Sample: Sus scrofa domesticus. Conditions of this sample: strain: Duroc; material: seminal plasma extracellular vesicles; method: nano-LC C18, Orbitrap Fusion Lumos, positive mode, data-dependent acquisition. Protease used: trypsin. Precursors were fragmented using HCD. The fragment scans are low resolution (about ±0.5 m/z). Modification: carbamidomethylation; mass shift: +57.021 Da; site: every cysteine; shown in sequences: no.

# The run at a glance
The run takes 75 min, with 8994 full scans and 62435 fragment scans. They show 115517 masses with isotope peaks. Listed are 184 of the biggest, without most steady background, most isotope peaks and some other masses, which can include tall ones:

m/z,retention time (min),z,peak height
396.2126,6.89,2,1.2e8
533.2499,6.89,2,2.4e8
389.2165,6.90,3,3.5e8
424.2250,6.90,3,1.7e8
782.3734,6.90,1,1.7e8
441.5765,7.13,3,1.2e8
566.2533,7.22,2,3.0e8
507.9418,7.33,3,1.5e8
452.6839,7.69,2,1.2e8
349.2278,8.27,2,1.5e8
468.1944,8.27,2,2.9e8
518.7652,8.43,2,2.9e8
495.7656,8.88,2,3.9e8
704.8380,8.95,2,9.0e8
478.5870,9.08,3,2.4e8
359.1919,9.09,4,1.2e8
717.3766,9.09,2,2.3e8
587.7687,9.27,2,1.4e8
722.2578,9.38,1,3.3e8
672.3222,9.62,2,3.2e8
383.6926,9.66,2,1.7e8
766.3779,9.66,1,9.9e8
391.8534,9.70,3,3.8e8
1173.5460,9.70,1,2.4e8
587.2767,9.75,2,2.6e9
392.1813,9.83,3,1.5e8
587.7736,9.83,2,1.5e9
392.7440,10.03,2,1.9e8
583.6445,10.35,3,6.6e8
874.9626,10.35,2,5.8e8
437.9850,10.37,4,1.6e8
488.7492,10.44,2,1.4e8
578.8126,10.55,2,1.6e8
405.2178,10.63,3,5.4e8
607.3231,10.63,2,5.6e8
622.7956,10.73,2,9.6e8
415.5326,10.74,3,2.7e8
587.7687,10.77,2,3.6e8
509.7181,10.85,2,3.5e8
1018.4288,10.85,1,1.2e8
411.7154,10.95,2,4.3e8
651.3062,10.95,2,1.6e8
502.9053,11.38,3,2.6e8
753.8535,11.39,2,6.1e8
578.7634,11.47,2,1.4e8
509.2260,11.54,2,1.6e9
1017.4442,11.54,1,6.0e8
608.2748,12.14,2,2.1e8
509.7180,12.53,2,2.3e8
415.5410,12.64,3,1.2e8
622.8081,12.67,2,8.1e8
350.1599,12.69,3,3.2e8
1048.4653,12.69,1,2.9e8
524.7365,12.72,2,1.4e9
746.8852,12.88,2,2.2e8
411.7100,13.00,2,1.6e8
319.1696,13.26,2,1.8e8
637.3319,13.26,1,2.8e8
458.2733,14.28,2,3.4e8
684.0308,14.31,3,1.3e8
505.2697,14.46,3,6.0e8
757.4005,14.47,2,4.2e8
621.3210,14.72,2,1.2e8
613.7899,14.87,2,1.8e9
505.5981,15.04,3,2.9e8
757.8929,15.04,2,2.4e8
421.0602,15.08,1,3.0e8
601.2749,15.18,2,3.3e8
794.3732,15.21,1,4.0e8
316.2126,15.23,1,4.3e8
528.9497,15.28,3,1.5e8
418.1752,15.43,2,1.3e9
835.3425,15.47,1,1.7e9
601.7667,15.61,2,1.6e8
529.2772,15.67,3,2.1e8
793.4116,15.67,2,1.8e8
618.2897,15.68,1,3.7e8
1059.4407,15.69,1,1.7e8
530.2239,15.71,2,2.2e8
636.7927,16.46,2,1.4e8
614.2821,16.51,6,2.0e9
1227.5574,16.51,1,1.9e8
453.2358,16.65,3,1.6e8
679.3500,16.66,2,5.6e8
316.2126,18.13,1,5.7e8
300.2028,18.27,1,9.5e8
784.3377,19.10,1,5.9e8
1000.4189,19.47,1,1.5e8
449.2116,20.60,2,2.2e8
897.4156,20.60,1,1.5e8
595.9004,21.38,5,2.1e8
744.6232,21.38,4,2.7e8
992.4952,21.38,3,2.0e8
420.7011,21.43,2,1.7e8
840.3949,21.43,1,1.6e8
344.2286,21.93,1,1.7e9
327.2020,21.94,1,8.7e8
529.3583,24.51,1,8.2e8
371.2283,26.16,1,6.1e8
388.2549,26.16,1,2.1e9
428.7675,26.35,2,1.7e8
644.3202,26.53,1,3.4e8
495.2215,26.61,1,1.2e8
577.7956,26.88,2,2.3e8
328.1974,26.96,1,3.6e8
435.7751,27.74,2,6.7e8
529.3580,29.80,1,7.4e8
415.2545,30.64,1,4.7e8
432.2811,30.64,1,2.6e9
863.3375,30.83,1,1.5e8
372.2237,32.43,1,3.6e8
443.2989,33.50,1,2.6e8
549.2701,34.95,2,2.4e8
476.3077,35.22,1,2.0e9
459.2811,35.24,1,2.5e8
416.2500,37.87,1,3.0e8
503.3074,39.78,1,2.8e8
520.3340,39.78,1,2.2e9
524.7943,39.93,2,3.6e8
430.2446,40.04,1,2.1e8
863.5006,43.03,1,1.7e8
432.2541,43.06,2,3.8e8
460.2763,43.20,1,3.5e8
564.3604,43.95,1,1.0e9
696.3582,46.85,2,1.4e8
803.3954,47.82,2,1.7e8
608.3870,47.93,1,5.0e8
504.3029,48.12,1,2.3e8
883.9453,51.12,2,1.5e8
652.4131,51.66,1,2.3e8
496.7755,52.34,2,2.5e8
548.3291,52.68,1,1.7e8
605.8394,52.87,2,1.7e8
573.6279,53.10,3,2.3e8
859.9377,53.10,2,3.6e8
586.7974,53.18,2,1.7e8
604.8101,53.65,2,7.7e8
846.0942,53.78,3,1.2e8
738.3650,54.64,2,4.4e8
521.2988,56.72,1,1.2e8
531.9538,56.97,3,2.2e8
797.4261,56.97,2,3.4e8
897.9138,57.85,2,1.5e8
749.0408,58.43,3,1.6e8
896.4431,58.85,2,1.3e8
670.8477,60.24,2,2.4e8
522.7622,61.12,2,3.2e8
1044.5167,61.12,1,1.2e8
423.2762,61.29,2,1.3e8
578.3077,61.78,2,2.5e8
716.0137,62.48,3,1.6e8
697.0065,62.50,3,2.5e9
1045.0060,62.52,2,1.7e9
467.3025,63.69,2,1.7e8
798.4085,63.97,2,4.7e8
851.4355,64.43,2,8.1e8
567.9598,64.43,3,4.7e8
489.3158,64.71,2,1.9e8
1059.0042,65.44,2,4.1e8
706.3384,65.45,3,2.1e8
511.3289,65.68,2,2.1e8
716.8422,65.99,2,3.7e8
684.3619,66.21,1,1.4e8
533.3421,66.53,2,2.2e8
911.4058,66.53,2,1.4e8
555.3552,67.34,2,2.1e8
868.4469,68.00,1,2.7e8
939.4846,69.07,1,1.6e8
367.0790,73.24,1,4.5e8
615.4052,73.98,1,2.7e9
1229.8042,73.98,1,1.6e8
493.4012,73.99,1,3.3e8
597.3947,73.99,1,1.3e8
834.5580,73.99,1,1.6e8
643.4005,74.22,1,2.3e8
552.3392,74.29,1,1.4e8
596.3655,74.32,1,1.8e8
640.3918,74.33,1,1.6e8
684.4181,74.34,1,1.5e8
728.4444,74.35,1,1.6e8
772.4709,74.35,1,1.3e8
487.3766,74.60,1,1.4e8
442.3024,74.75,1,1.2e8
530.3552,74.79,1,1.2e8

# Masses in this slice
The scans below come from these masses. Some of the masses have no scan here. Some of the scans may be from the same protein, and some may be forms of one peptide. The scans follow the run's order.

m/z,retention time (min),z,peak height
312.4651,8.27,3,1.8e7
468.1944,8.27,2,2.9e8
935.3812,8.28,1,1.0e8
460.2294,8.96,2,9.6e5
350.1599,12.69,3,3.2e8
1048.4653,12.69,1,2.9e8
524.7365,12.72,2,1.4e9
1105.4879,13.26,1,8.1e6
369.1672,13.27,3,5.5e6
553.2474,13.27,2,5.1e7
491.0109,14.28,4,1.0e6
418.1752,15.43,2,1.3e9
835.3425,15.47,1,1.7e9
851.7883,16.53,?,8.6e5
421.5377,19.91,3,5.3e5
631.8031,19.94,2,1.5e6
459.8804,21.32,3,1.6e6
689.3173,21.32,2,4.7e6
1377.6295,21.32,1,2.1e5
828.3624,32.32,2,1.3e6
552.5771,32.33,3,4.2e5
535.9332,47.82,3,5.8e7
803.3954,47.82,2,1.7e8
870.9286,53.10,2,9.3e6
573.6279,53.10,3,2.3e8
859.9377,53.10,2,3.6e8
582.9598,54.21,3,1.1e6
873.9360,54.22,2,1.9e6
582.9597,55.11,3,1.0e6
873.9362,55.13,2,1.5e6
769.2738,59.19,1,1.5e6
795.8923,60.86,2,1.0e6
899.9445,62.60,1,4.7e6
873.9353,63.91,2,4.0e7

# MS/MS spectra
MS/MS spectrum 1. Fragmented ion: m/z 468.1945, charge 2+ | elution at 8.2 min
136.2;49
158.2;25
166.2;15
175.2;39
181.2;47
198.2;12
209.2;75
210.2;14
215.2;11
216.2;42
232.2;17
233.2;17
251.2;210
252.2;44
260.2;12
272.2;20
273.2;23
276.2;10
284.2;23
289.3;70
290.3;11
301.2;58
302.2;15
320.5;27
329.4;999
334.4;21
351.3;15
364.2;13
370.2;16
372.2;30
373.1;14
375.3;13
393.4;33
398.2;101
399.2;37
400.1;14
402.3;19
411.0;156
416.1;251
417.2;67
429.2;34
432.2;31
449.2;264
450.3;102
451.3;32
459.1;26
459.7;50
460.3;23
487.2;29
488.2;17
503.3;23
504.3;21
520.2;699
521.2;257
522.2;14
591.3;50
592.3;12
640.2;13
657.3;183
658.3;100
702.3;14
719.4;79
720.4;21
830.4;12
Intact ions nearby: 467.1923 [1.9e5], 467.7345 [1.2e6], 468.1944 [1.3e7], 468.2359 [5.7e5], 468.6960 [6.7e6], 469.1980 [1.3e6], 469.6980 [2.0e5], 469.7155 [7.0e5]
Putative peptide: DYHACGGR
Match probability: 0.99
Alternative assignments: none close
From: Major seminal plasma glycoprotein PSP-I (P35495)
Peaks accounted for:
329.4 → y6 2+
520.2 → y5
449.2 → y4
521.2 → y5 13C
416.1 → b3
251.2 → a2
657.3 → y6
411.0 → y7 2+
450.3 → y4 13C
398.2 → b3-H2O
658.3 → y6 13C
289.3 → y3
417.2 → b3 13C
136.2 → immonium Y
175.2 → y1
432.2 → y4-NH3
487.2 → b4
158.2 → y1-NH3
503.3 → y5-NH3
272.2 → y3-NH3

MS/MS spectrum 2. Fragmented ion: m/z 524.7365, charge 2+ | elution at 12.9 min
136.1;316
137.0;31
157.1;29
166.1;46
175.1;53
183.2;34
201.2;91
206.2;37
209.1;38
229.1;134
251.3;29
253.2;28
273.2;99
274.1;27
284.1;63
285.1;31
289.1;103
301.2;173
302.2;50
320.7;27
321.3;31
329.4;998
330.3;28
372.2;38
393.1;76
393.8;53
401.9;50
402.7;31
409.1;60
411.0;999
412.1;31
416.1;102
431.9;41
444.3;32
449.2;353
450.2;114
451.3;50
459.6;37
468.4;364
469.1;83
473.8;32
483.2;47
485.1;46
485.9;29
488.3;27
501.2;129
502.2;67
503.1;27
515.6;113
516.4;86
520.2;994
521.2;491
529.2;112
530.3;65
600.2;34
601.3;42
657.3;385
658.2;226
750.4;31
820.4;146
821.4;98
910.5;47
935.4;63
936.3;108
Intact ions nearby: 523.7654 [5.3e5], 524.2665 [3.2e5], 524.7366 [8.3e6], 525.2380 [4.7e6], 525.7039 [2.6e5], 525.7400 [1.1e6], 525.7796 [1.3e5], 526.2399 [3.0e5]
Against scan 1, this peptide measures about 113.08 Da heavier. Recurring here: that scan's y1, y3, y4, y5, y6, y6 2+ and y7 2+. Moved by the same mass: that scan's b3 to 529.2 (b4 here), b4 to 600.2 (b5 here).
Putative peptide: LDYHACGGR
Match probability: 0.99
Alternative assignments: none close
From: Major seminal plasma glycoprotein PSP-I (P35495)
Peaks accounted for:
411.0 → y7 2+
329.4 → y6 2+
520.2 → y5
657.3 → y6
468.4 → y8 2+
449.2 → y4
136.1 → immonium Y
820.4 → y7
229.1 → b2
501.2 → a4
450.2 → y4 13C
515.6 → parent-H2O 2+
529.2 → b4
289.1 → y3
821.4 → y7 13C
201.2 → a2
935.4 → y8
175.1 → y1
600.2 → b5
157.1 → y1-H2O

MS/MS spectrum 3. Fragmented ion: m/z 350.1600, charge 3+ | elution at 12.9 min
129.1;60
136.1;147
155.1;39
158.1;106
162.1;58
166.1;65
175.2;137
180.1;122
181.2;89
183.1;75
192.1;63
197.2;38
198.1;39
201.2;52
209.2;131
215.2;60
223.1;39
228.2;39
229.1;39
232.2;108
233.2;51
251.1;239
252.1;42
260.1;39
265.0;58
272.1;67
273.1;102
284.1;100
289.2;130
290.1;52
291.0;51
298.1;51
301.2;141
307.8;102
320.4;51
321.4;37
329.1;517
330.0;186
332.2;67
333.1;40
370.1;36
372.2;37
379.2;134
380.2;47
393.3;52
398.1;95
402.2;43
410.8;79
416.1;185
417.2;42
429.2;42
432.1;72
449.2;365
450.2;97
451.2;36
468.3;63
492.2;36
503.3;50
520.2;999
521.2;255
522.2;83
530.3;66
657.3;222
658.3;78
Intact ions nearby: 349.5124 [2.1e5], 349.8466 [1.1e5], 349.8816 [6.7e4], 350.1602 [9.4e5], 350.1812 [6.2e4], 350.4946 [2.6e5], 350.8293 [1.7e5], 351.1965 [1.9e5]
Same neutral mass as scan 2, at another charge and at about the same time. The peaks in common include scan 2's y1, y3, y4, y5, y6, y6 2+, y7 2+ and y8 2+.
Putative peptide: LDYHACGGR
Match probability: 0.99
Alternative assignments: none close
From: Major seminal plasma glycoprotein PSP-I (P35495)
Peaks accounted for:
520.2 → y5
329.1 → y6 2+
449.2 → y4
521.2 → y5 13C
657.3 → y6
136.1 → immonium Y
175.2 → y1
289.2 → y3
232.2 → y2
158.1 → y1-NH3
450.2 → y4 13C
410.8 → y7 2+
658.3 → y6 13C
272.1 → y3-NH3
468.3 → y8 2+
215.2 → y2-NH3
201.2 → a2

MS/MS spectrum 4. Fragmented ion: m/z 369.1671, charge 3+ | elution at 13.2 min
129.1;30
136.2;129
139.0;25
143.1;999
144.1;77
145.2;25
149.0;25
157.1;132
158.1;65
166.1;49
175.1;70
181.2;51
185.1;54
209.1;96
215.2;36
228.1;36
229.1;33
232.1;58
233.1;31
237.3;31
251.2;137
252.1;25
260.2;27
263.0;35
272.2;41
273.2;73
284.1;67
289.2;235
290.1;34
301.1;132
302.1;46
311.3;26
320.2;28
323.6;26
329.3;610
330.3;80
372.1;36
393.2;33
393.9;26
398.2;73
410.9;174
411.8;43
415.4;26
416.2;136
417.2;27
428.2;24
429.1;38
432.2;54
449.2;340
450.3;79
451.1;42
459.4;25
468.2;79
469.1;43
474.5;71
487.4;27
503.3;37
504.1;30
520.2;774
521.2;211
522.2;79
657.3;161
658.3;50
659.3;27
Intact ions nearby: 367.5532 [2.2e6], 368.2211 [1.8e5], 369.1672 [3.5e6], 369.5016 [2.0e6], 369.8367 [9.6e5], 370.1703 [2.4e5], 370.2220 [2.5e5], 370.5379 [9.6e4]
Against scan 2, the neutral mass is about 57.02 Da heavier. The peaks in common include scan 2's y1, y3, y5, y7 2+ and y8 2+.
Putative peptide: GLDYHACGGR
Match probability: 0.99
Alternative assignments: none close
From: Major seminal plasma glycoprotein PSP-I (P35495)
Peaks accounted for:
143.1 → a2
520.2 → y5
329.3 → y6 2+ or b6 2+
449.2 → y4 or b4
289.2 → y3
521.2 → y5 13C
410.9 → y7 2+
657.3 → y6 or b6
157.1 → y1-H2O
136.2 → immonium Y
468.2 → y8 2+
175.1 → y1
232.1 → y2

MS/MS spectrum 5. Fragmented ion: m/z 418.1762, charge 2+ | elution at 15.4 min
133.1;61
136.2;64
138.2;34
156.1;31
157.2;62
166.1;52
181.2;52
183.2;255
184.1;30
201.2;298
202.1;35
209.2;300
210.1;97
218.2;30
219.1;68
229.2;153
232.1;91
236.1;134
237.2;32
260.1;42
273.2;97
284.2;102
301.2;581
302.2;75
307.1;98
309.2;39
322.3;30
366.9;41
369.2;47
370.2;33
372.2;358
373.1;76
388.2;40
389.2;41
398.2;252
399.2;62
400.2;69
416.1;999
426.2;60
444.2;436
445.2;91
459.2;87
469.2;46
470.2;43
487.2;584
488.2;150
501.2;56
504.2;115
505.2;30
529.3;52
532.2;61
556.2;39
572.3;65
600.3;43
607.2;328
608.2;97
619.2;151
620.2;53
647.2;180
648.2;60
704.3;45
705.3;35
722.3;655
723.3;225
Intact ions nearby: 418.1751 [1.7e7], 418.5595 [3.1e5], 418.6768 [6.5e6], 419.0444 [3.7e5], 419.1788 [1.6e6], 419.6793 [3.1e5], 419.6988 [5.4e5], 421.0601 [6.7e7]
Against scan 3, the neutral mass is about 213.12 Da lighter. Shifted by that mass: scan 3's y4 to 236.1 (y2 here), y5 to 307.1 (y3 here), y6 to 444.2 (y4 here).
Putative peptide: LDYHACG
Match probability: 0.99
Alternative assignments: none close
From: Major seminal plasma glycoprotein PSP-I (P35495)
Peaks accounted for:
722.3 → y6
444.2 → y4
607.2 → y5
201.2 → a2
723.3 → y6 13C
229.2 → b2
236.1 → y2
307.1 → y3
608.2 → y5 13C
445.2 → y4 13C
136.2 → immonium Y
426.2 → y4-H2O
501.2 → a4
529.3 → b4
704.3 → y6-H2O
600.3 → b5
218.2 → y2-H2O

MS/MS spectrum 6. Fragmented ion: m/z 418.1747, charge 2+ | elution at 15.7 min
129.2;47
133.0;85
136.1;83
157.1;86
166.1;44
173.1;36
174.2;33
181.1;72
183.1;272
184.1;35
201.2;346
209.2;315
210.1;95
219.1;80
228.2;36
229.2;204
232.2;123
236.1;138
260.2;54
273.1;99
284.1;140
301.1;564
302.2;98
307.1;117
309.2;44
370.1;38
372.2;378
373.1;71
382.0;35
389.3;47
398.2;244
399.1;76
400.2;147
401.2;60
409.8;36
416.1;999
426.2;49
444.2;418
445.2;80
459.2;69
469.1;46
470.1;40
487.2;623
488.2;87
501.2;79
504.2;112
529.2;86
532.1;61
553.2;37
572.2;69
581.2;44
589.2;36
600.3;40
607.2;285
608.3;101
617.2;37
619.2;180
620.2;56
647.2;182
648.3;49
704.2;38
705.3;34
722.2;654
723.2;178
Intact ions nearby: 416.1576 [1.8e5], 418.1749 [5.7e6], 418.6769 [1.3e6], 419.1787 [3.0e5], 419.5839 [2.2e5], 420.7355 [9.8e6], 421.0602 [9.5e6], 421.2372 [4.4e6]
Same precursor as scan 5 and at about the same time. Shared peaks include scan 5's b2, b4, b5, y2, y3, y4, y5 and y6.
Putative peptide: LDYHACG
Match probability: 0.99
Alternative assignments: none close
From: Major seminal plasma glycoprotein PSP-I (P35495)
Peaks accounted for:
722.2 → y6
444.2 → y4
201.2 → a2
607.2 → y5
229.2 → b2
723.2 → y6 13C
236.1 → y2
307.1 → y3
608.3 → y5 13C
529.2 → b4
136.1 → immonium Y
219.1 → y2-NH3
445.2 → y4 13C
426.2 → y4-H2O
600.3 → b5
704.2 → y6-H2O
589.2 → y5-H2O

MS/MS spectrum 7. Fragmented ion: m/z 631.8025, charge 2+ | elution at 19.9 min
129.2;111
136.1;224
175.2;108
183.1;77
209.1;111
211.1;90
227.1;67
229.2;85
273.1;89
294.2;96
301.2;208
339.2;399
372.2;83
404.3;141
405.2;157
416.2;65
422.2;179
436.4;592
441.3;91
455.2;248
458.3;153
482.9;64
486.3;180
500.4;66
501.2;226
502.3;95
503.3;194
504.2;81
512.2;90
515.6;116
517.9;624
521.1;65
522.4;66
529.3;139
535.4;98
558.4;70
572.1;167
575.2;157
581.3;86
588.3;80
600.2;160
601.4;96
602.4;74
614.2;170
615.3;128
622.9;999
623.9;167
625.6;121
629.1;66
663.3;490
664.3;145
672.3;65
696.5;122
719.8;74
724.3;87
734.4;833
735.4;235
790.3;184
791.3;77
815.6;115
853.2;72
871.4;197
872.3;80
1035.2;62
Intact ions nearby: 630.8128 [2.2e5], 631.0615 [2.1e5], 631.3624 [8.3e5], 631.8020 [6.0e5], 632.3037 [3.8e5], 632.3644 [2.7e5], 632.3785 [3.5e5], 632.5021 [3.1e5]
Against scan 2, the neutral mass is about 214.13 Da heavier. Shared peaks include that scan's b2, b4 and b5. Shifted by that mass, divided by the ion's charge: scan 2's y3 to 503.3 (y5 here), y4 to 663.3 (y6 here), y5 to 734.4 (y7 here), y6 to 871.4 (y8 here), y6 2+ to 436.4 (y8 2+ here).
Putative peptide: LDYHACGGRLT
Match probability: 0.99
Alternative assignments: none close
From: Major seminal plasma glycoprotein PSP-I (P35495)
Peaks accounted for:
622.9 → parent-H2O 2+
734.4 → y7
517.9 → y9 2+
436.4 → y8 2+
663.3 → y6
735.4 → y7 13C
501.2 → a4
136.1 → immonium Y
871.4 → y8
503.3 → y5
486.3 → y5-NH3
600.2 → b5
575.2 → y10 2+
664.3 → y6 13C
529.3 → b4
211.1 → b2-H2O
229.2 → b2
504.2 → y5 13C
872.3 → y8 13C

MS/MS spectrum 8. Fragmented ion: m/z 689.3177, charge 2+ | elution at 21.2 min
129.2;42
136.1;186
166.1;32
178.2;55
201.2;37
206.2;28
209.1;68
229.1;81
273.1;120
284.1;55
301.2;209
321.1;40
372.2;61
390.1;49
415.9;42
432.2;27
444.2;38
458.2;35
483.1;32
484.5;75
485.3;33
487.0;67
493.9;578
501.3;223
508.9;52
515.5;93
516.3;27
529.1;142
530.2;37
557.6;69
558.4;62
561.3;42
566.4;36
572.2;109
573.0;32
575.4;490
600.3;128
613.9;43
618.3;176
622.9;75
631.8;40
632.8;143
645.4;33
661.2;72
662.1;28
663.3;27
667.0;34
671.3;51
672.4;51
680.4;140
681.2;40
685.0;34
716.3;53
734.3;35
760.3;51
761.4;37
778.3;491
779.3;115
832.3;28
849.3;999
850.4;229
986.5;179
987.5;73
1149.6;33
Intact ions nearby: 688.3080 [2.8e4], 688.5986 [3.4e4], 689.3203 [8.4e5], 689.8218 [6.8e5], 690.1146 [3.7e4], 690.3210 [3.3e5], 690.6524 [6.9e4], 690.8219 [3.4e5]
Compared with scan 7, the neutral mass is about 115.03 Da heavier. Recurring here: that scan's b2, b4 and b5. Moved by the same mass, divided by the ion's charge: that scan's y5 to 618.3 (y6 here), y6 to 778.3 (y7 here), y7 to 849.3 (y8 here), y8 to 986.5 (y9 here), y8 2+ to 493.9 (y9 2+ here).
Putative peptide: LDYHACGGRLTD
Match probability: 0.99
Alternative assignments: none close
From: Major seminal plasma glycoprotein PSP-I (P35495)
Peaks accounted for:
849.3 → y8
493.9 → y9 2+
778.3 → y7
575.4 → y10 2+
850.4 → y8 13C
501.3 → a4
136.1 → immonium Y
986.5 → y9
618.3 → y6
632.8 → y11 2+
529.1 → b4
680.4 → parent-H2O 2+
600.3 → b5
779.3 → y7 13C
572.2 → a5
229.1 → b2
987.5 → y9 13C
561.3 → y5
201.2 → a2
530.2 → b4 13C
1149.6 → y10
832.3 → y8-NH3

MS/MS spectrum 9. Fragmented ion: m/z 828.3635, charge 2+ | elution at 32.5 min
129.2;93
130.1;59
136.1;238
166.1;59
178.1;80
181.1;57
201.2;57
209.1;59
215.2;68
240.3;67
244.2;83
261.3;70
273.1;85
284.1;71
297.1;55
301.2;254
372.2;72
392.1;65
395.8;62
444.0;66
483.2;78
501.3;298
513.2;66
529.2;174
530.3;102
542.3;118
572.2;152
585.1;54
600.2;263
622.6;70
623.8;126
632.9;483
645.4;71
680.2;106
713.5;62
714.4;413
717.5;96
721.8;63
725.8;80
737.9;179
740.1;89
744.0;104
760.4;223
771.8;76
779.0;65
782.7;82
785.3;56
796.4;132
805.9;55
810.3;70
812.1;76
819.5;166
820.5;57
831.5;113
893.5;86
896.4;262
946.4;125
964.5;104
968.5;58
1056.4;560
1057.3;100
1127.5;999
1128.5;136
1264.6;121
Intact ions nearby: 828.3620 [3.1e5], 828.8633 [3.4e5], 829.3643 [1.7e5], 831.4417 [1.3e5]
Compared with scan 8, this peptide measures about 278.09 Da heavier. Recurring here: that scan's b4 and b5. Shifted by that mass, divided by the ion's charge: scan 8's y6 to 896.4 (y8 here), y7 to 1056.4 (y9 here), y8 to 1127.5 (y10 here), y9 to 1264.6 (y11 here), y9 2+ to 632.9 (y11 2+ here).
Putative peptide: LDYHACGGRLTDDY
Match probability: 0.99
Alternative assignments: none close
From: Major seminal plasma glycoprotein PSP-I (P35495)
Peaks accounted for:
1127.5 → y10
1056.4 → y9
632.9 → y11 2+
714.4 → y12 2+
501.3 → a4
600.2 → b5
896.4 → y8
136.1 → immonium Y
760.4 → b6
737.9 → b13 2+
529.2 → b4
819.5 → parent-H2O 2+
572.2 → a5 or b10 2+
1128.5 → y10 13C
1264.6 → y11
1057.3 → y9 13C
771.8 → y13 2+
513.2 → y4
392.1 → b3
201.2 → a2
297.1 → y2

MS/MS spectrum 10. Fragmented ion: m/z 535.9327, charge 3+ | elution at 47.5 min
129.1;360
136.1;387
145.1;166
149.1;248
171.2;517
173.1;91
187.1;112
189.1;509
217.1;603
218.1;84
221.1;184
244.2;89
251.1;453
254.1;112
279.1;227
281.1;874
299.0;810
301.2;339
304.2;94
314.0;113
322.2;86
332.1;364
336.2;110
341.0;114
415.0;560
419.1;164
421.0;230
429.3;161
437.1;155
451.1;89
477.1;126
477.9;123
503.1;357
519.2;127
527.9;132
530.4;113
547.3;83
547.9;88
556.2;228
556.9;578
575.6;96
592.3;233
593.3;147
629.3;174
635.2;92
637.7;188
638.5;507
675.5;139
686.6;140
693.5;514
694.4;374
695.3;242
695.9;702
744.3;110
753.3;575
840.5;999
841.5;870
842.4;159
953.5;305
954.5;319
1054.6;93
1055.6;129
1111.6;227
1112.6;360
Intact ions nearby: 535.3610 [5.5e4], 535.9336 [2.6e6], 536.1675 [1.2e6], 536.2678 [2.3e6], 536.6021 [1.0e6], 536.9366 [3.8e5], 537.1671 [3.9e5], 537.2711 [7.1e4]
Putative peptide: TDDYGTIFTYKGPK
Match probability: 0.99
Alternative assignments: none close
From: Major seminal plasma glycoprotein PSP-I (P35495)
Peaks accounted for:
840.5 → y7
281.1 → y7 3+
217.1 → b2
753.3 → y13 2+
693.5 → y6
189.1 → a2
136.1 → immonium Y
332.1 → b3
129.1 → y1-H2O
301.2 → y3
953.5 → y8
592.3 → y5
421.0 → y7 2+
556.2 → y10 2+
1111.6 → y10
637.7 → y11 2+
429.3 → y4
527.9 → y9 2+
477.1 → b4-H2O or y8 2+
314.0 → b3-H2O
304.2 → a3
1054.6 → y9
635.2 → b6-H2O
244.2 → y2
547.3 → y10-H2O 2+

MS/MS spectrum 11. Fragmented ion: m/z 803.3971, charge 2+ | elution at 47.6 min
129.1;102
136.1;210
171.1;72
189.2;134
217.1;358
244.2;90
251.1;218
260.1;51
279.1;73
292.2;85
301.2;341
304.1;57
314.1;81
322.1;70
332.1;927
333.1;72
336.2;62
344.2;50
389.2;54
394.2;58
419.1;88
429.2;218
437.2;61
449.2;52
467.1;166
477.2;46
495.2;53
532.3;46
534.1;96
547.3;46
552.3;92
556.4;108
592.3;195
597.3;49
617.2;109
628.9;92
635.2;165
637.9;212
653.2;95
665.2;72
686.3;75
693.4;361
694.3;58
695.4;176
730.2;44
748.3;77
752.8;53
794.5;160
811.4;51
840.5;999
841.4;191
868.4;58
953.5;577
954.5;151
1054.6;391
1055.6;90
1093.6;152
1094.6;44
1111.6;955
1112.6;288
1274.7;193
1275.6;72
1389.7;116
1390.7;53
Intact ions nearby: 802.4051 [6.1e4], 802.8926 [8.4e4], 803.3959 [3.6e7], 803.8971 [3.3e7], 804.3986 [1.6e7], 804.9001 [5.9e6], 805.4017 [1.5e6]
The same neutral mass as scan 10, at another charge and at about the same time. Shared peaks include that scan's y5, y6, y7, y8, y9, y10, y10 2+ and y11 2+.
Putative peptide: TDDYGTIFTYKGPK
Match probability: 0.99
Alternative assignments: none close
From: Major seminal plasma glycoprotein PSP-I (P35495)
Peaks accounted for:
840.5 → y7
1111.6 → y10
332.1 → b3
953.5 → y8
1054.6 → y9
693.4 → y6
217.1 → b2
301.2 → y3
1112.6 → y10 13C
429.2 → y4
637.9 → y11 2+
136.1 → immonium Y
592.3 → y5
1274.7 → y11
841.4 → y7 13C
695.4 → y12 2+
467.1 → a4
635.2 → b6-H2O
794.5 → parent-H2O 2+
1093.6 → y10-H2O
954.5 → y8 13C
189.2 → a2
1389.7 → y12
556.4 → y10 2+
129.1 → y1-H2O
534.1 → b5-H2O
653.2 → b6
552.3 → b5
628.9 → y11-H2O 2+
244.2 → y2
1055.6 → y9 13C
314.1 → b3-H2O
748.3 → b7-H2O
686.3 → y12-H2O 2+
1275.6 → y11 13C
694.3 → y6 13C
304.1 → a3
495.2 → b4
1390.7 → y12 13C
752.8 → y13 2+
547.3 → y10-H2O 2+

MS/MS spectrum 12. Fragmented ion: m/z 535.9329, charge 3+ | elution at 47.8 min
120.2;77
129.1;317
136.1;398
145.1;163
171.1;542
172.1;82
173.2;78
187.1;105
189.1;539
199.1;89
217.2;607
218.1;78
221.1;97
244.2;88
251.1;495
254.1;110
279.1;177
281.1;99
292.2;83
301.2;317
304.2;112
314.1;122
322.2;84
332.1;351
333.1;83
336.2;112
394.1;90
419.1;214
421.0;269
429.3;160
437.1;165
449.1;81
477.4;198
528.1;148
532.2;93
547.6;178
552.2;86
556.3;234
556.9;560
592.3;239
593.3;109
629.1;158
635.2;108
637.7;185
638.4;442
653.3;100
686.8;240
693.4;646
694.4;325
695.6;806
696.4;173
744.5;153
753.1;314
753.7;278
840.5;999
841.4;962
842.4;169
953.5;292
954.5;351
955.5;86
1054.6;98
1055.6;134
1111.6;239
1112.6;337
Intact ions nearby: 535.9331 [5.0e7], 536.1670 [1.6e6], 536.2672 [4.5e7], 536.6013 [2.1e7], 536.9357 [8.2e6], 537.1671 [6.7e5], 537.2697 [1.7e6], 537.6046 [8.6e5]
The same precursor as scan 10 and at about the same time. Shared peaks include scan 10's y7 3+, y8, y9, y9 2+, y10, y10 2+, y11 2+ and y13 2+.
Putative peptide: TDDYGTIFTYKGPK
Match probability: 0.99
Alternative assignments: none close
From: Major seminal plasma glycoprotein PSP-I (P35495)
Peaks accounted for:
840.5 → y7
695.6 → y12 2+
693.4 → y6
217.2 → b2
189.1 → a2
136.1 → immonium Y
332.1 → b3
694.4 → y6 13C
129.1 → y1-H2O
301.2 → y3
753.1 → y13 2+
953.5 → y8
421.0 → y7 2+
1111.6 → y10
592.3 → y5
556.3 → y10 2+
477.4 → y8 2+
637.7 → y11 2+
429.3 → y4
528.1 → y9 2+
314.1 → b3-H2O
593.3 → y5 13C
635.2 → b6-H2O
653.3 → b6 or b11 2+
281.1 → y7 3+
1054.6 → y9
199.1 → b2-H2O
244.2 → y2
552.2 → b5
120.2 → immonium F

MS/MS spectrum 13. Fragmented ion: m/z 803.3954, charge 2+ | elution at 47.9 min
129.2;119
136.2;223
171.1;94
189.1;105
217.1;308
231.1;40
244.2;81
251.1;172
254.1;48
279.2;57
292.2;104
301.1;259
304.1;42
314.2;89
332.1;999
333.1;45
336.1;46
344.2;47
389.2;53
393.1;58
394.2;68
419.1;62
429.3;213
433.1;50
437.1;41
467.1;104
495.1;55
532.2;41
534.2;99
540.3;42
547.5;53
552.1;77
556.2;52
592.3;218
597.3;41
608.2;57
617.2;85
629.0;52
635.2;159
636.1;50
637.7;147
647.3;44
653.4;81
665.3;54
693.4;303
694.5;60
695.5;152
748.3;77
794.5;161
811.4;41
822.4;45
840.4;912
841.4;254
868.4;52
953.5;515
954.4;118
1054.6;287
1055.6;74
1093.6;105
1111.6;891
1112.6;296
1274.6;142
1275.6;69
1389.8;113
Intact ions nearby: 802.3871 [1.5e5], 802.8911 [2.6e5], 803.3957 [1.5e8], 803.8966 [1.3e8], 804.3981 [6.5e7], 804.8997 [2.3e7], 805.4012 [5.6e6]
The same neutral mass as scan 10, at another charge and at about the same time. The peaks in common include scan 10's y5, y6, y7, y8, y9, y10, y10 2+ and y11 2+.
Putative peptide: TDDYGTIFTYKGPK
Match probability: 0.99
Alternative assignments: none close
From: Major seminal plasma glycoprotein PSP-I (P35495)
Peaks accounted for:
332.1 → b3
840.4 → y7
1111.6 → y10
953.5 → y8
217.1 → b2
693.4 → y6
1112.6 → y10 13C
1054.6 → y9
301.1 → y3
841.4 → y7 13C
136.2 → immonium Y
592.3 → y5
429.3 → y4
794.5 → parent-H2O 2+
635.2 → b6-H2O
695.5 → y12 2+
637.7 → y11 2+
1274.6 → y11
129.2 → y1-H2O
954.4 → y8 13C
1389.8 → y12
189.1 → a2
1093.6 → y10-H2O
467.1 → a4
534.2 → b5-H2O
314.2 → b3-H2O
653.4 → b6 or b11 2+
244.2 → y2
748.3 → b7-H2O
552.1 → b5
1055.6 → y9 13C
1275.6 → y11 13C
694.5 → y6 13C
495.1 → b4
556.2 → y10 2+
636.1 → b6-H2O 13C
822.4 → y7-H2O
304.1 → a3

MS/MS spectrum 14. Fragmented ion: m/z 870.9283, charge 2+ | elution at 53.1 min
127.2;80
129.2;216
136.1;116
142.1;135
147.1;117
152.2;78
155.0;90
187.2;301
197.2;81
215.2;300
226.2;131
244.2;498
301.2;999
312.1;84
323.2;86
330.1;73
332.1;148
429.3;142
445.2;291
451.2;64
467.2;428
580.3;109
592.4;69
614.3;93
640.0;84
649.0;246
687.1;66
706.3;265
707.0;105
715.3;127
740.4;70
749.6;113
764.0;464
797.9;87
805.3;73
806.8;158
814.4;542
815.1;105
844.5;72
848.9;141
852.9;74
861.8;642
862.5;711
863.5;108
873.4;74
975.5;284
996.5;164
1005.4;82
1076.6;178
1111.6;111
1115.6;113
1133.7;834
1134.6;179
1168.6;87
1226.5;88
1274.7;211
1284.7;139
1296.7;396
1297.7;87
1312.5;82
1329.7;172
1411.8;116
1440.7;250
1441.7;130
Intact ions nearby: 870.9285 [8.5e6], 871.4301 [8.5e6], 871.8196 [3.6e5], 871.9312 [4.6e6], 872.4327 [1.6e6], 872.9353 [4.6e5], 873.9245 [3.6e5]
Putative peptide: no peptide assigned

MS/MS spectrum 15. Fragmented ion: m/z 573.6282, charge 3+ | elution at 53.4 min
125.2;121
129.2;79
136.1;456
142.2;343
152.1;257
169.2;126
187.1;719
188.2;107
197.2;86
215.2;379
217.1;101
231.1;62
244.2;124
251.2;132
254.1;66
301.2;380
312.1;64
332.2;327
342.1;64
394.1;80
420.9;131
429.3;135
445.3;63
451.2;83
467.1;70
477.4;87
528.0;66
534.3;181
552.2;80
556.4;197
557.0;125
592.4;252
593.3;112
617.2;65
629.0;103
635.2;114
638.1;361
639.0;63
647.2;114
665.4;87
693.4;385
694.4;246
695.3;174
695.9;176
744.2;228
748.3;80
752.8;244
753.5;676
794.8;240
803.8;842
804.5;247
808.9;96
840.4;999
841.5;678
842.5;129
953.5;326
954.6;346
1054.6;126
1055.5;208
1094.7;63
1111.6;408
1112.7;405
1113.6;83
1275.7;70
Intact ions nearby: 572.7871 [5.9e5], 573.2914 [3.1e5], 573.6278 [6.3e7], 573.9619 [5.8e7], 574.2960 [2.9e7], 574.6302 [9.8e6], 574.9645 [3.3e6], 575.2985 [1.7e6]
Relative to scan 11, this peptide measures about 113.08 Da heavier. The peaks in common include scan 11's y6, y7, y8, y9, y10, y10 2+, y11 2+ and y13 2+. Shifted by that mass: scan 11's b3 to 445.3 (b4 here).
Putative peptide: LTDDYGTIFTYKGPK
Match probability: 0.99
Alternative assignments: none close
From: Major seminal plasma glycoprotein PSP-I (P35495)
Peaks accounted for:
840.4 → y7
803.8 → y14 2+
187.1 → a2
841.5 → y7 13C
136.1 → immonium Y
1111.6 → y10
693.4 → y6
301.2 → y3
215.2 → b2
638.1 → y11 2+
953.5 → y8
592.4 → y5
752.8 → y13 2+
556.4 → y10 2+
429.3 → y4
420.9 → y7 2+
1054.6 → y9
244.2 → y2
647.2 → b6-H2O
593.3 → y5 13C
629.0 → y11-H2O 2+
477.4 → y8 2+
197.2 → b2-H2O
748.3 → b7-H2O
129.2 → y1-H2O
528.0 → y9 2+
312.1 → b3-H2O
445.3 → b4
1094.7 → y10-NH3

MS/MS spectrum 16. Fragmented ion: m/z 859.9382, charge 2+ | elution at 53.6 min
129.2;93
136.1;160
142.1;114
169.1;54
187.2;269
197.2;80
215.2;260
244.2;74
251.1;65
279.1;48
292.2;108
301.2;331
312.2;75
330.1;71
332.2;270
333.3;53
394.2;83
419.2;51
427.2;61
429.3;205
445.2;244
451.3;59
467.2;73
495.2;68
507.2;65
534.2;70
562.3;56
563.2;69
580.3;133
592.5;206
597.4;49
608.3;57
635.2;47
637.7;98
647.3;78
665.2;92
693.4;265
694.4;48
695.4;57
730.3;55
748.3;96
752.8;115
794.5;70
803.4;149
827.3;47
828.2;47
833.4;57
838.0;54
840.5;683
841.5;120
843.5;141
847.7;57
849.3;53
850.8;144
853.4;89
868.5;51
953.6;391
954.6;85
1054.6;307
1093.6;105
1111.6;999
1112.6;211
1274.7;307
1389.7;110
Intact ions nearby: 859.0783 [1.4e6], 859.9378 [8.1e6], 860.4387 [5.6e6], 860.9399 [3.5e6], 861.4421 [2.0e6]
The same neutral mass as scan 15, in a different charge state and at about the same time. Recurring here: that scan's y6, y7, y8, y9, y10, y11 2+, y13 2+ and y14 2+.
Putative peptide: LTDDYGTIFTYKGPK
Match probability: 0.99
Alternative assignments: none close
From: Major seminal plasma glycoprotein PSP-I (P35495)
Peaks accounted for:
1111.6 → y10
840.5 → y7
953.6 → y8
301.2 → y3
1054.6 → y9
1274.7 → y11
187.2 → a2
693.4 → y6
215.2 → b2
445.2 → b4
1112.6 → y10 13C
592.5 → y5
429.3 → y4
136.1 → immonium Y
803.4 → y14 2+
850.8 → parent-H2O 2+
580.3 → a5
841.5 → y7 13C
752.8 → y13 2+
1389.7 → y12
1093.6 → y10-H2O
637.7 → y11 2+
748.3 → b7-H2O
129.2 → y1-H2O
665.2 → b6
954.6 → y8 13C
197.2 → b2-H2O
647.3 → b6-H2O
312.2 → b3-H2O
244.2 → y2
330.1 → b3
794.5 → y14-H2O 2+
427.2 → b4-H2O
608.3 → b5
695.4 → y12 2+
694.4 → y6 13C

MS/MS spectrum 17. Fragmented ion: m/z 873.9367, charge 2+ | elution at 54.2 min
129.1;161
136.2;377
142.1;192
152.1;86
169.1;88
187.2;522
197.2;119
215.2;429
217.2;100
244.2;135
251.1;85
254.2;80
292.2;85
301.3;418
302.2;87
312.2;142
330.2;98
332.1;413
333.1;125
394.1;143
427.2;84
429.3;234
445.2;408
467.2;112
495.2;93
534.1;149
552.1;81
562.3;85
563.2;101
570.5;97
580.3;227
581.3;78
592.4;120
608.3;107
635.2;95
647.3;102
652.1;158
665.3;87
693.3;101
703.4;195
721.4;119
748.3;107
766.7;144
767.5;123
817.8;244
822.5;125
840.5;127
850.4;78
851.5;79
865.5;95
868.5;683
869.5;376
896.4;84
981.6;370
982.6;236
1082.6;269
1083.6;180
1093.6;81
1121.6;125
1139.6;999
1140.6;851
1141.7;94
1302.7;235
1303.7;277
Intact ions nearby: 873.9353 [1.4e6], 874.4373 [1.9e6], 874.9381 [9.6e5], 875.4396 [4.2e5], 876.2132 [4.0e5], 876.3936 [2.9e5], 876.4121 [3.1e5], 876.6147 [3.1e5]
Against scan 15, the neutral mass is about 28.00 Da heavier. The peaks in common include that scan's b2, b4, y2, y3, y4 and y5. Shifted by that mass: that scan's y6 to 721.4, y7 to 868.5, y8 to 981.6, y9 to 1082.6, y10 to 1139.6.
Putative peptide: LTDDYGTIFT(fo)YKGPK
Match probability: 0.90
Alternative assignments: none close
From: Major seminal plasma glycoprotein PSP-I (P35495)
Peaks accounted for:
1139.6 → y10
1140.6 → y10 13C
868.5 → y7
187.2 → a2
215.2 → b2
301.3 → y3
445.2 → b4
136.2 → immonium Y
869.5 → y7 13C
981.6 → y8
1082.6 → y9
982.6 → y8 13C
1302.7 → y11
429.3 → y4
580.3 → a5
703.4 → y6-H2O
1083.6 → y9 13C
129.1 → y1-H2O
652.1 → y11 2+
312.2 → b3-H2O
244.2 → y2
1121.6 → y10-H2O
592.4 → y5
197.2 → b2-H2O
721.4 → y6
608.3 → b5
748.3 → b7-H2O
647.3 → b6-H2O
330.2 → b3
570.5 → y10 2+
665.3 → b6
427.2 → b4-H2O
850.4 → y7-H2O

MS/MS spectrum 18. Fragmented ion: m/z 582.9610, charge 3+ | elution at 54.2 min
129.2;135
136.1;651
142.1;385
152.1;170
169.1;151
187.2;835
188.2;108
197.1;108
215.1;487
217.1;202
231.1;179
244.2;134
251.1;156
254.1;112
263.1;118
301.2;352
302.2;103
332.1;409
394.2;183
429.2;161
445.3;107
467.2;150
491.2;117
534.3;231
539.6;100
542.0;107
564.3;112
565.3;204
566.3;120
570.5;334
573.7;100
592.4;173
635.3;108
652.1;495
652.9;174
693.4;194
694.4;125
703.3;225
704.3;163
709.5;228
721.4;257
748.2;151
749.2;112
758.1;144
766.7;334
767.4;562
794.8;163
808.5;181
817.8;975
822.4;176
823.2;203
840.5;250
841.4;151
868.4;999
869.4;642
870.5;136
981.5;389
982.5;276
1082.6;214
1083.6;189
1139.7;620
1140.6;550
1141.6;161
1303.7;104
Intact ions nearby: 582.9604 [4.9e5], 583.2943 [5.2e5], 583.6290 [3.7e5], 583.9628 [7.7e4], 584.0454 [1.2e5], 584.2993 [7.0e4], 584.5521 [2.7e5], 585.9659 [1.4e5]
The same neutral mass as scan 17, in a different charge state and at about the same time. Recurring here: that scan's y5, y6, y7, y8, y9, y10, y10 2+ and y11 2+.
Putative peptide: LTDDYGTIFT(fo)YKGPK
Match probability: 0.85
Alternative assignments: another sequence or form, 0.15
From: Major seminal plasma glycoprotein PSP-I (P35495)
Peaks accounted for:
868.4 → y7
817.8 → y14 2+
187.2 → a2
136.1 → immonium Y
869.4 → y7 13C
1139.7 → y10
1140.6 → y10 13C
652.1 → y11 2+
215.1 → b2
981.5 → y8
301.2 → y3
570.5 → y10 2+
766.7 → y13 2+
982.5 → y8 13C
721.4 → y6
709.5 → y12 2+
1082.6 → y9
808.5 → y14-H2O 2+
592.4 → y5
429.2 → y4 or y11-H2O 3+
129.2 → y1-H2O
244.2 → y2
491.2 → y8 2+
197.1 → b2-H2O
445.3 → b4
542.0 → y9 2+

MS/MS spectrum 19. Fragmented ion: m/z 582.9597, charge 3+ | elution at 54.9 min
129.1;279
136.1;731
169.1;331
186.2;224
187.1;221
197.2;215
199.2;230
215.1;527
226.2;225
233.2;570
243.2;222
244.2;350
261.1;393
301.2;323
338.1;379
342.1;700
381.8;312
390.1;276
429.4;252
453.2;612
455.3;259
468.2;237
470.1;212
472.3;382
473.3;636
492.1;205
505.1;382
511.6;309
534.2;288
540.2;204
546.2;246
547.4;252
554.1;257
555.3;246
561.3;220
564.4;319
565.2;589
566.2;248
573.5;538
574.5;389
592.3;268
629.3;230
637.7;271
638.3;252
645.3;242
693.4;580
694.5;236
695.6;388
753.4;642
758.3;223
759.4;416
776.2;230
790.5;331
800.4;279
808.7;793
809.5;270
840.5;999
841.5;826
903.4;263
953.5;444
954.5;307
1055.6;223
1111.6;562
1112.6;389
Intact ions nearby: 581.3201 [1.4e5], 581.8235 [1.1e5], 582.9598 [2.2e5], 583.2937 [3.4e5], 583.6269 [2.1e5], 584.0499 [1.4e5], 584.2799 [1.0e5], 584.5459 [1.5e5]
Same neutral mass as scan 17, at another charge. A modification may sit on another residue here, which would move the fragments between the two sites. Recurring here: scan 17's y2, y3, y4 and y5.
Putative peptide: (fo)-LTDDYGTIFTYKGPK
Match probability: 0.80
Alternative assignments: LT(fo)DDYGTIFTYKGPK, 0.10
From: Major seminal plasma glycoprotein PSP-I (P35495)
Fragments explained for the leading candidate:
840.5 → y7
136.1 → immonium Y
753.4 → y13 2+
473.3 → b4
693.4 → y6
1111.6 → y10
215.1 → a2
953.5 → y8
1112.6 → y10 13C
695.6 → y12 2+
244.2 → y2
301.2 → y3
954.5 → y8 13C
129.1 → y1-H2O
637.7 → y11 2+
592.3 → y5
429.4 → y4
547.4 → y10-H2O 2+
694.5 → y6 13C
226.2 → y2-H2O
243.2 → b2

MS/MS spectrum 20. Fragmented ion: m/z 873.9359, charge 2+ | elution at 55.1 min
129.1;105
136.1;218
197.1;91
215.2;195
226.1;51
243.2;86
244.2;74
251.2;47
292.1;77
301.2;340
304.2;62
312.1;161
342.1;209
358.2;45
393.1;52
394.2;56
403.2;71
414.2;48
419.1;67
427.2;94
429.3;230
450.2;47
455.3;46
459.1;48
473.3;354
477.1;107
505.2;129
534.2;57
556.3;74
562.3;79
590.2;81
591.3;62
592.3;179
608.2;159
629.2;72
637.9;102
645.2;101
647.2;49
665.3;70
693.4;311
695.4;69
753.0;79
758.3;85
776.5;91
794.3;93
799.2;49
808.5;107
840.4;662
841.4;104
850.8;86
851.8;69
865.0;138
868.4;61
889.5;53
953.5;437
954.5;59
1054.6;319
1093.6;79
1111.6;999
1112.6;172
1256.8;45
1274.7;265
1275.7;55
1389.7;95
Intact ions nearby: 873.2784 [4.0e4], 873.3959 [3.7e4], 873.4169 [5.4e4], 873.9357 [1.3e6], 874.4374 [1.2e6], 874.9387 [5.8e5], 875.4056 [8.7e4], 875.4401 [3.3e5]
The same precursor as scan 17. A modification may sit on another residue here, which would move the fragments between the two sites. Recurring here: that scan's y2, y3, y4 and y5.
Putative peptide: (fo)-LTDDYGTIFTYKGPK
Match probability: 0.70
Alternative assignments: LT(fo)DDYGTIFTYKGPK, 0.10; another sequence or form, 0.20
From: Major seminal plasma glycoprotein PSP-I (P35495), if the peptide is right
Fragments explained for the leading candidate:
1111.6 → y10
840.4 → y7
953.5 → y8
473.3 → b4
301.2 → y3
1054.6 → y9
693.4 → y6
1274.7 → y11
429.3 → y4
136.1 → immonium Y
215.2 → a2
592.3 → y5
1112.6 → y10 13C
608.2 → a5
865.0 → parent-H2O 2+
129.1 → y1-H2O
841.4 → y7 13C
637.9 → y11 2+
1389.7 → y12
794.3 → b7
776.5 → b7-H2O
243.2 → b2
1093.6 → y10-H2O
753.0 → y13 2+
244.2 → y2
556.3 → y10 2+
665.3 → a6
695.4 → y12 2+
954.5 → y8 13C
1275.7 → y11 13C
889.5 → b8-H2O
455.3 → b4-H2O
358.2 → b3
1256.8 → y11-H2O

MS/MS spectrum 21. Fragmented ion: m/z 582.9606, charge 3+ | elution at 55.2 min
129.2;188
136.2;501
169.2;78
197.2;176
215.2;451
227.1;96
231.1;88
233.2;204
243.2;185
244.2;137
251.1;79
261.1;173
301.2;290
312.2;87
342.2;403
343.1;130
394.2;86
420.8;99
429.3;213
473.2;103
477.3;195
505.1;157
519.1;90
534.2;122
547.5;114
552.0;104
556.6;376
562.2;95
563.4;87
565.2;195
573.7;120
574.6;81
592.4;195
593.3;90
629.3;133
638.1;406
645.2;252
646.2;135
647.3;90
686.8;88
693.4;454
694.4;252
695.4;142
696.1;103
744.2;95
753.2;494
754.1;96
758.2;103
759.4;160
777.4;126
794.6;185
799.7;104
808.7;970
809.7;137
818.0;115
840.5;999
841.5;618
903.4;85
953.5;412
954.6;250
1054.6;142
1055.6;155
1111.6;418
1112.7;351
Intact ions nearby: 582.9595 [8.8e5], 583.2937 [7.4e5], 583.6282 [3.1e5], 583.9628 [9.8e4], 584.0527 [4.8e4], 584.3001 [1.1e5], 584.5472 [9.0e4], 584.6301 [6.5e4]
Same neutral mass as scan 17, at another charge. A modification may sit on another residue here, which would move the fragments between the two sites. Shared peaks include scan 17's y2, y3, y4 and y5.
Putative peptide: (fo)-LTDDYGTIFTYKGPK
Match probability: 0.55
Alternative assignments: LT(fo)DDYGTIFTYKGPK, 0.20; another sequence or form, 0.25
From: Major seminal plasma glycoprotein PSP-I (P35495), if the peptide is right
Fragments explained for the leading candidate:
840.5 → y7
841.5 → y7 13C
136.2 → immonium Y
753.2 → y13 2+
693.4 → y6 or b6
215.2 → a2
1111.6 → y10
953.5 → y8
638.1 → y11 2+
556.6 → y10 2+
1112.7 → y10 13C
301.2 → y3
954.6 → y8 13C
429.3 → y4
477.3 → y8 2+
592.4 → y5
243.2 → b2
1054.6 → y9
244.2 → y2
547.5 → y10-H2O 2+
473.2 → b4
420.8 → y7 2+
227.1 → y2-NH3
593.3 → y5 13C

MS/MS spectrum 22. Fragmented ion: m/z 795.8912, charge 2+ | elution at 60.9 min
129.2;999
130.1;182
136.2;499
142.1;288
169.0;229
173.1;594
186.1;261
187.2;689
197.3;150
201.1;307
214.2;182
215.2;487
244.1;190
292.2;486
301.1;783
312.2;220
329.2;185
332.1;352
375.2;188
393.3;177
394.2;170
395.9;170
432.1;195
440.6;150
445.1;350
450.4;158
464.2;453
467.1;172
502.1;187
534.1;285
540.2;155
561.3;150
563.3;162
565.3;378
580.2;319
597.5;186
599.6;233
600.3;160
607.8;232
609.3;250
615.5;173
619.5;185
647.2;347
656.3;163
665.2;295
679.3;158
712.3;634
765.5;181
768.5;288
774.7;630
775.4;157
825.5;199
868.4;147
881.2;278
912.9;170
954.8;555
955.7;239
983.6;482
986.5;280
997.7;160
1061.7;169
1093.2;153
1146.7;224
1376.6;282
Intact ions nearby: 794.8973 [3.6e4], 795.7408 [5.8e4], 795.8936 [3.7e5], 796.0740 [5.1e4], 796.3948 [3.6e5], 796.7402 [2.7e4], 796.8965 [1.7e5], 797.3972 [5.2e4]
Putative peptide: LTDDYGTIFTYGPK
Match probability: 0.99
Alternative assignments: none close
From: a variant or close relative of Major seminal plasma glycoprotein PSP-I (P35495)
Peaks accounted for:
129.2 → y1-H2O
301.1 → y3
187.2 → a2
712.3 → y6
136.2 → immonium Y
215.2 → b2
983.6 → y9
464.2 → y4
565.3 → y5
445.1 → b4
647.2 → b6-H2O
580.2 → a5
665.2 → b6
1376.6 → y12
1146.7 → y10
312.2 → b3-H2O
825.5 → y7
244.1 → y2

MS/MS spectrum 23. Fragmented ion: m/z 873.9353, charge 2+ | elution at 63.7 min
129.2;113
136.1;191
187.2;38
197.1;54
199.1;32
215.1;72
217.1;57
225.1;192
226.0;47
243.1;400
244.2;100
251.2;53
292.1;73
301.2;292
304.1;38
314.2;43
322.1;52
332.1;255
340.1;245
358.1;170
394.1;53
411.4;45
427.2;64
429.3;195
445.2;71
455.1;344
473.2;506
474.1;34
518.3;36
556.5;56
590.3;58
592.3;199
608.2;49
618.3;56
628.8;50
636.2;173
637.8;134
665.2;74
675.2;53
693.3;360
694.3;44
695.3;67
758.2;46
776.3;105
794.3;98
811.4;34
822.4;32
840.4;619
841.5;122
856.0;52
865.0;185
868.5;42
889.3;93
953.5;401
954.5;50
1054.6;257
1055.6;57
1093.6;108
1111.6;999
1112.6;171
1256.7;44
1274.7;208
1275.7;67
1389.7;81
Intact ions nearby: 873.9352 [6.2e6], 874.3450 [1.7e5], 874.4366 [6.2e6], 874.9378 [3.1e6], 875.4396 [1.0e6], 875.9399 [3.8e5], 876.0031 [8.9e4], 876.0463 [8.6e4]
The same precursor as scan 17, but 10 min later. A modification may sit on another residue here, which would move the fragments between the two sites. The peaks in common include scan 17's y2, y3, y4 and y5.
Putative peptide: (fo)-LTDDYGTIFTYKGPK
Match probability: 0.80
Alternative assignments: LT(fo)DDYGTIFTYKGPK, 0.05; another sequence or form, 0.15
From: Major seminal plasma glycoprotein PSP-I (P35495)
Fragments explained for the leading candidate:
1111.6 → y10
840.4 → y7
473.2 → b4
953.5 → y8
243.1 → b2
693.3 → y6 or b6
455.1 → b4-H2O
301.2 → y3
1054.6 → y9
340.1 → b3-H2O
1274.7 → y11
592.3 → y5
429.3 → y4
225.1 → b2-H2O
136.1 → immonium Y
865.0 → parent-H2O 2+
636.2 → b5
1112.6 → y10 13C
358.1 → b3
637.8 → y11 2+
841.5 → y7 13C
129.2 → y1-H2O
1093.6 → y10-H2O
776.3 → b7-H2O
244.2 → y2
794.3 → b7
889.3 → b8-H2O
1389.7 → y12
665.2 → a6
215.1 → a2
445.2 → a4
695.3 → y12 2+
1275.7 → y11 13C
1055.6 → y9 13C
556.5 → y10 2+
618.3 → b5-H2O
675.2 → b6-H2O
954.5 → y8 13C
608.2 → a5
411.4 → y4-H2O
1256.7 → y11-H2O
474.1 → b4 13C
822.4 → y7-H2O

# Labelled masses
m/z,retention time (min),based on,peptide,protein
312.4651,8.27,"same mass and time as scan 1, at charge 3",DYHACGGR,Major seminal plasma glycoprotein PSP-I (P35495)
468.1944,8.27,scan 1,DYHACGGR,Major seminal plasma glycoprotein PSP-I (P35495)
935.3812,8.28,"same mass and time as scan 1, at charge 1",DYHACGGR,Major seminal plasma glycoprotein PSP-I (P35495)
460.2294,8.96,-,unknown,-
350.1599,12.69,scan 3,LDYHACGGR,Major seminal plasma glycoprotein PSP-I (P35495)
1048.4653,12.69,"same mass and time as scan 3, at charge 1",LDYHACGGR,Major seminal plasma glycoprotein PSP-I (P35495)
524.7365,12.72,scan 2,LDYHACGGR,Major seminal plasma glycoprotein PSP-I (P35495)
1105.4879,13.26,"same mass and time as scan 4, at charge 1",GLDYHACGGR,Major seminal plasma glycoprotein PSP-I (P35495)
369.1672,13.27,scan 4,GLDYHACGGR,Major seminal plasma glycoprotein PSP-I (P35495)
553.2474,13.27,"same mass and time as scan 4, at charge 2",GLDYHACGGR,Major seminal plasma glycoprotein PSP-I (P35495)
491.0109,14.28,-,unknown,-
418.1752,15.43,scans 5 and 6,LDYHACG,Major seminal plasma glycoprotein PSP-I (P35495)
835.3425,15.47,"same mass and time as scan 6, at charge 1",LDYHACG,Major seminal plasma glycoprotein PSP-I (P35495)
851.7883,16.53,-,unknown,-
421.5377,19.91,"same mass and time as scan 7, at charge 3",LDYHACGGRLT,Major seminal plasma glycoprotein PSP-I (P35495)
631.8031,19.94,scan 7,LDYHACGGRLT,Major seminal plasma glycoprotein PSP-I (P35495)
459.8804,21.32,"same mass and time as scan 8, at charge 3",LDYHACGGRLTD,Major seminal plasma glycoprotein PSP-I (P35495)
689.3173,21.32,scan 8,LDYHACGGRLTD,Major seminal plasma glycoprotein PSP-I (P35495)
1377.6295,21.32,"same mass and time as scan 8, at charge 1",LDYHACGGRLTD,Major seminal plasma glycoprotein PSP-I (P35495)
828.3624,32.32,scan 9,LDYHACGGRLTDDY,Major seminal plasma glycoprotein PSP-I (P35495)
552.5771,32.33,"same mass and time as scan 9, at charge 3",LDYHACGGRLTDDY,Major seminal plasma glycoprotein PSP-I (P35495)
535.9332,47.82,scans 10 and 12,TDDYGTIFTYKGPK,Major seminal plasma glycoprotein PSP-I (P35495)
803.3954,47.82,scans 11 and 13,TDDYGTIFTYKGPK,Major seminal plasma glycoprotein PSP-I (P35495)
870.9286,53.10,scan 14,unknown,-
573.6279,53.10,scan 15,LTDDYGTIFTYKGPK,Major seminal plasma glycoprotein PSP-I (P35495)
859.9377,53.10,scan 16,LTDDYGTIFTYKGPK,Major seminal plasma glycoprotein PSP-I (P35495)
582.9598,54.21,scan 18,LTDDYGTIFT(fo)YKGPK,Major seminal plasma glycoprotein PSP-I (P35495)
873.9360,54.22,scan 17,LTDDYGTIFT(fo)YKGPK,Major seminal plasma glycoprotein PSP-I (P35495)
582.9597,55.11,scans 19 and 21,(fo)-LTDDYGTIFTYKGPK (site uncertain),Major seminal plasma glycoprotein PSP-I (P35495)
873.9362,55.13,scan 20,(fo)-LTDDYGTIFTYKGPK (uncertain),"Major seminal plasma glycoprotein PSP-I (P35495), if the peptide is right"
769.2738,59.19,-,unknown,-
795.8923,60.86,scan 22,LTDDYGTIFTYGPK,a variant or close relative of Major seminal plasma glycoprotein PSP-I (P35495)
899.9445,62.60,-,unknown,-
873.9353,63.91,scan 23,(fo)-LTDDYGTIFTYKGPK (site uncertain),Major seminal plasma glycoprotein PSP-I (P35495)

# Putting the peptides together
- Scans 1, 2, 3, 4, 5, 6, 7, 8, 9, 10, 11, 12, 13, 15, 16, 17, 18, 19, 22 and 23: 10 peptides of Major seminal plasma glycoprotein PSP-I (P35495) or of its close relatives. Scans 20 and 21 may belong here too.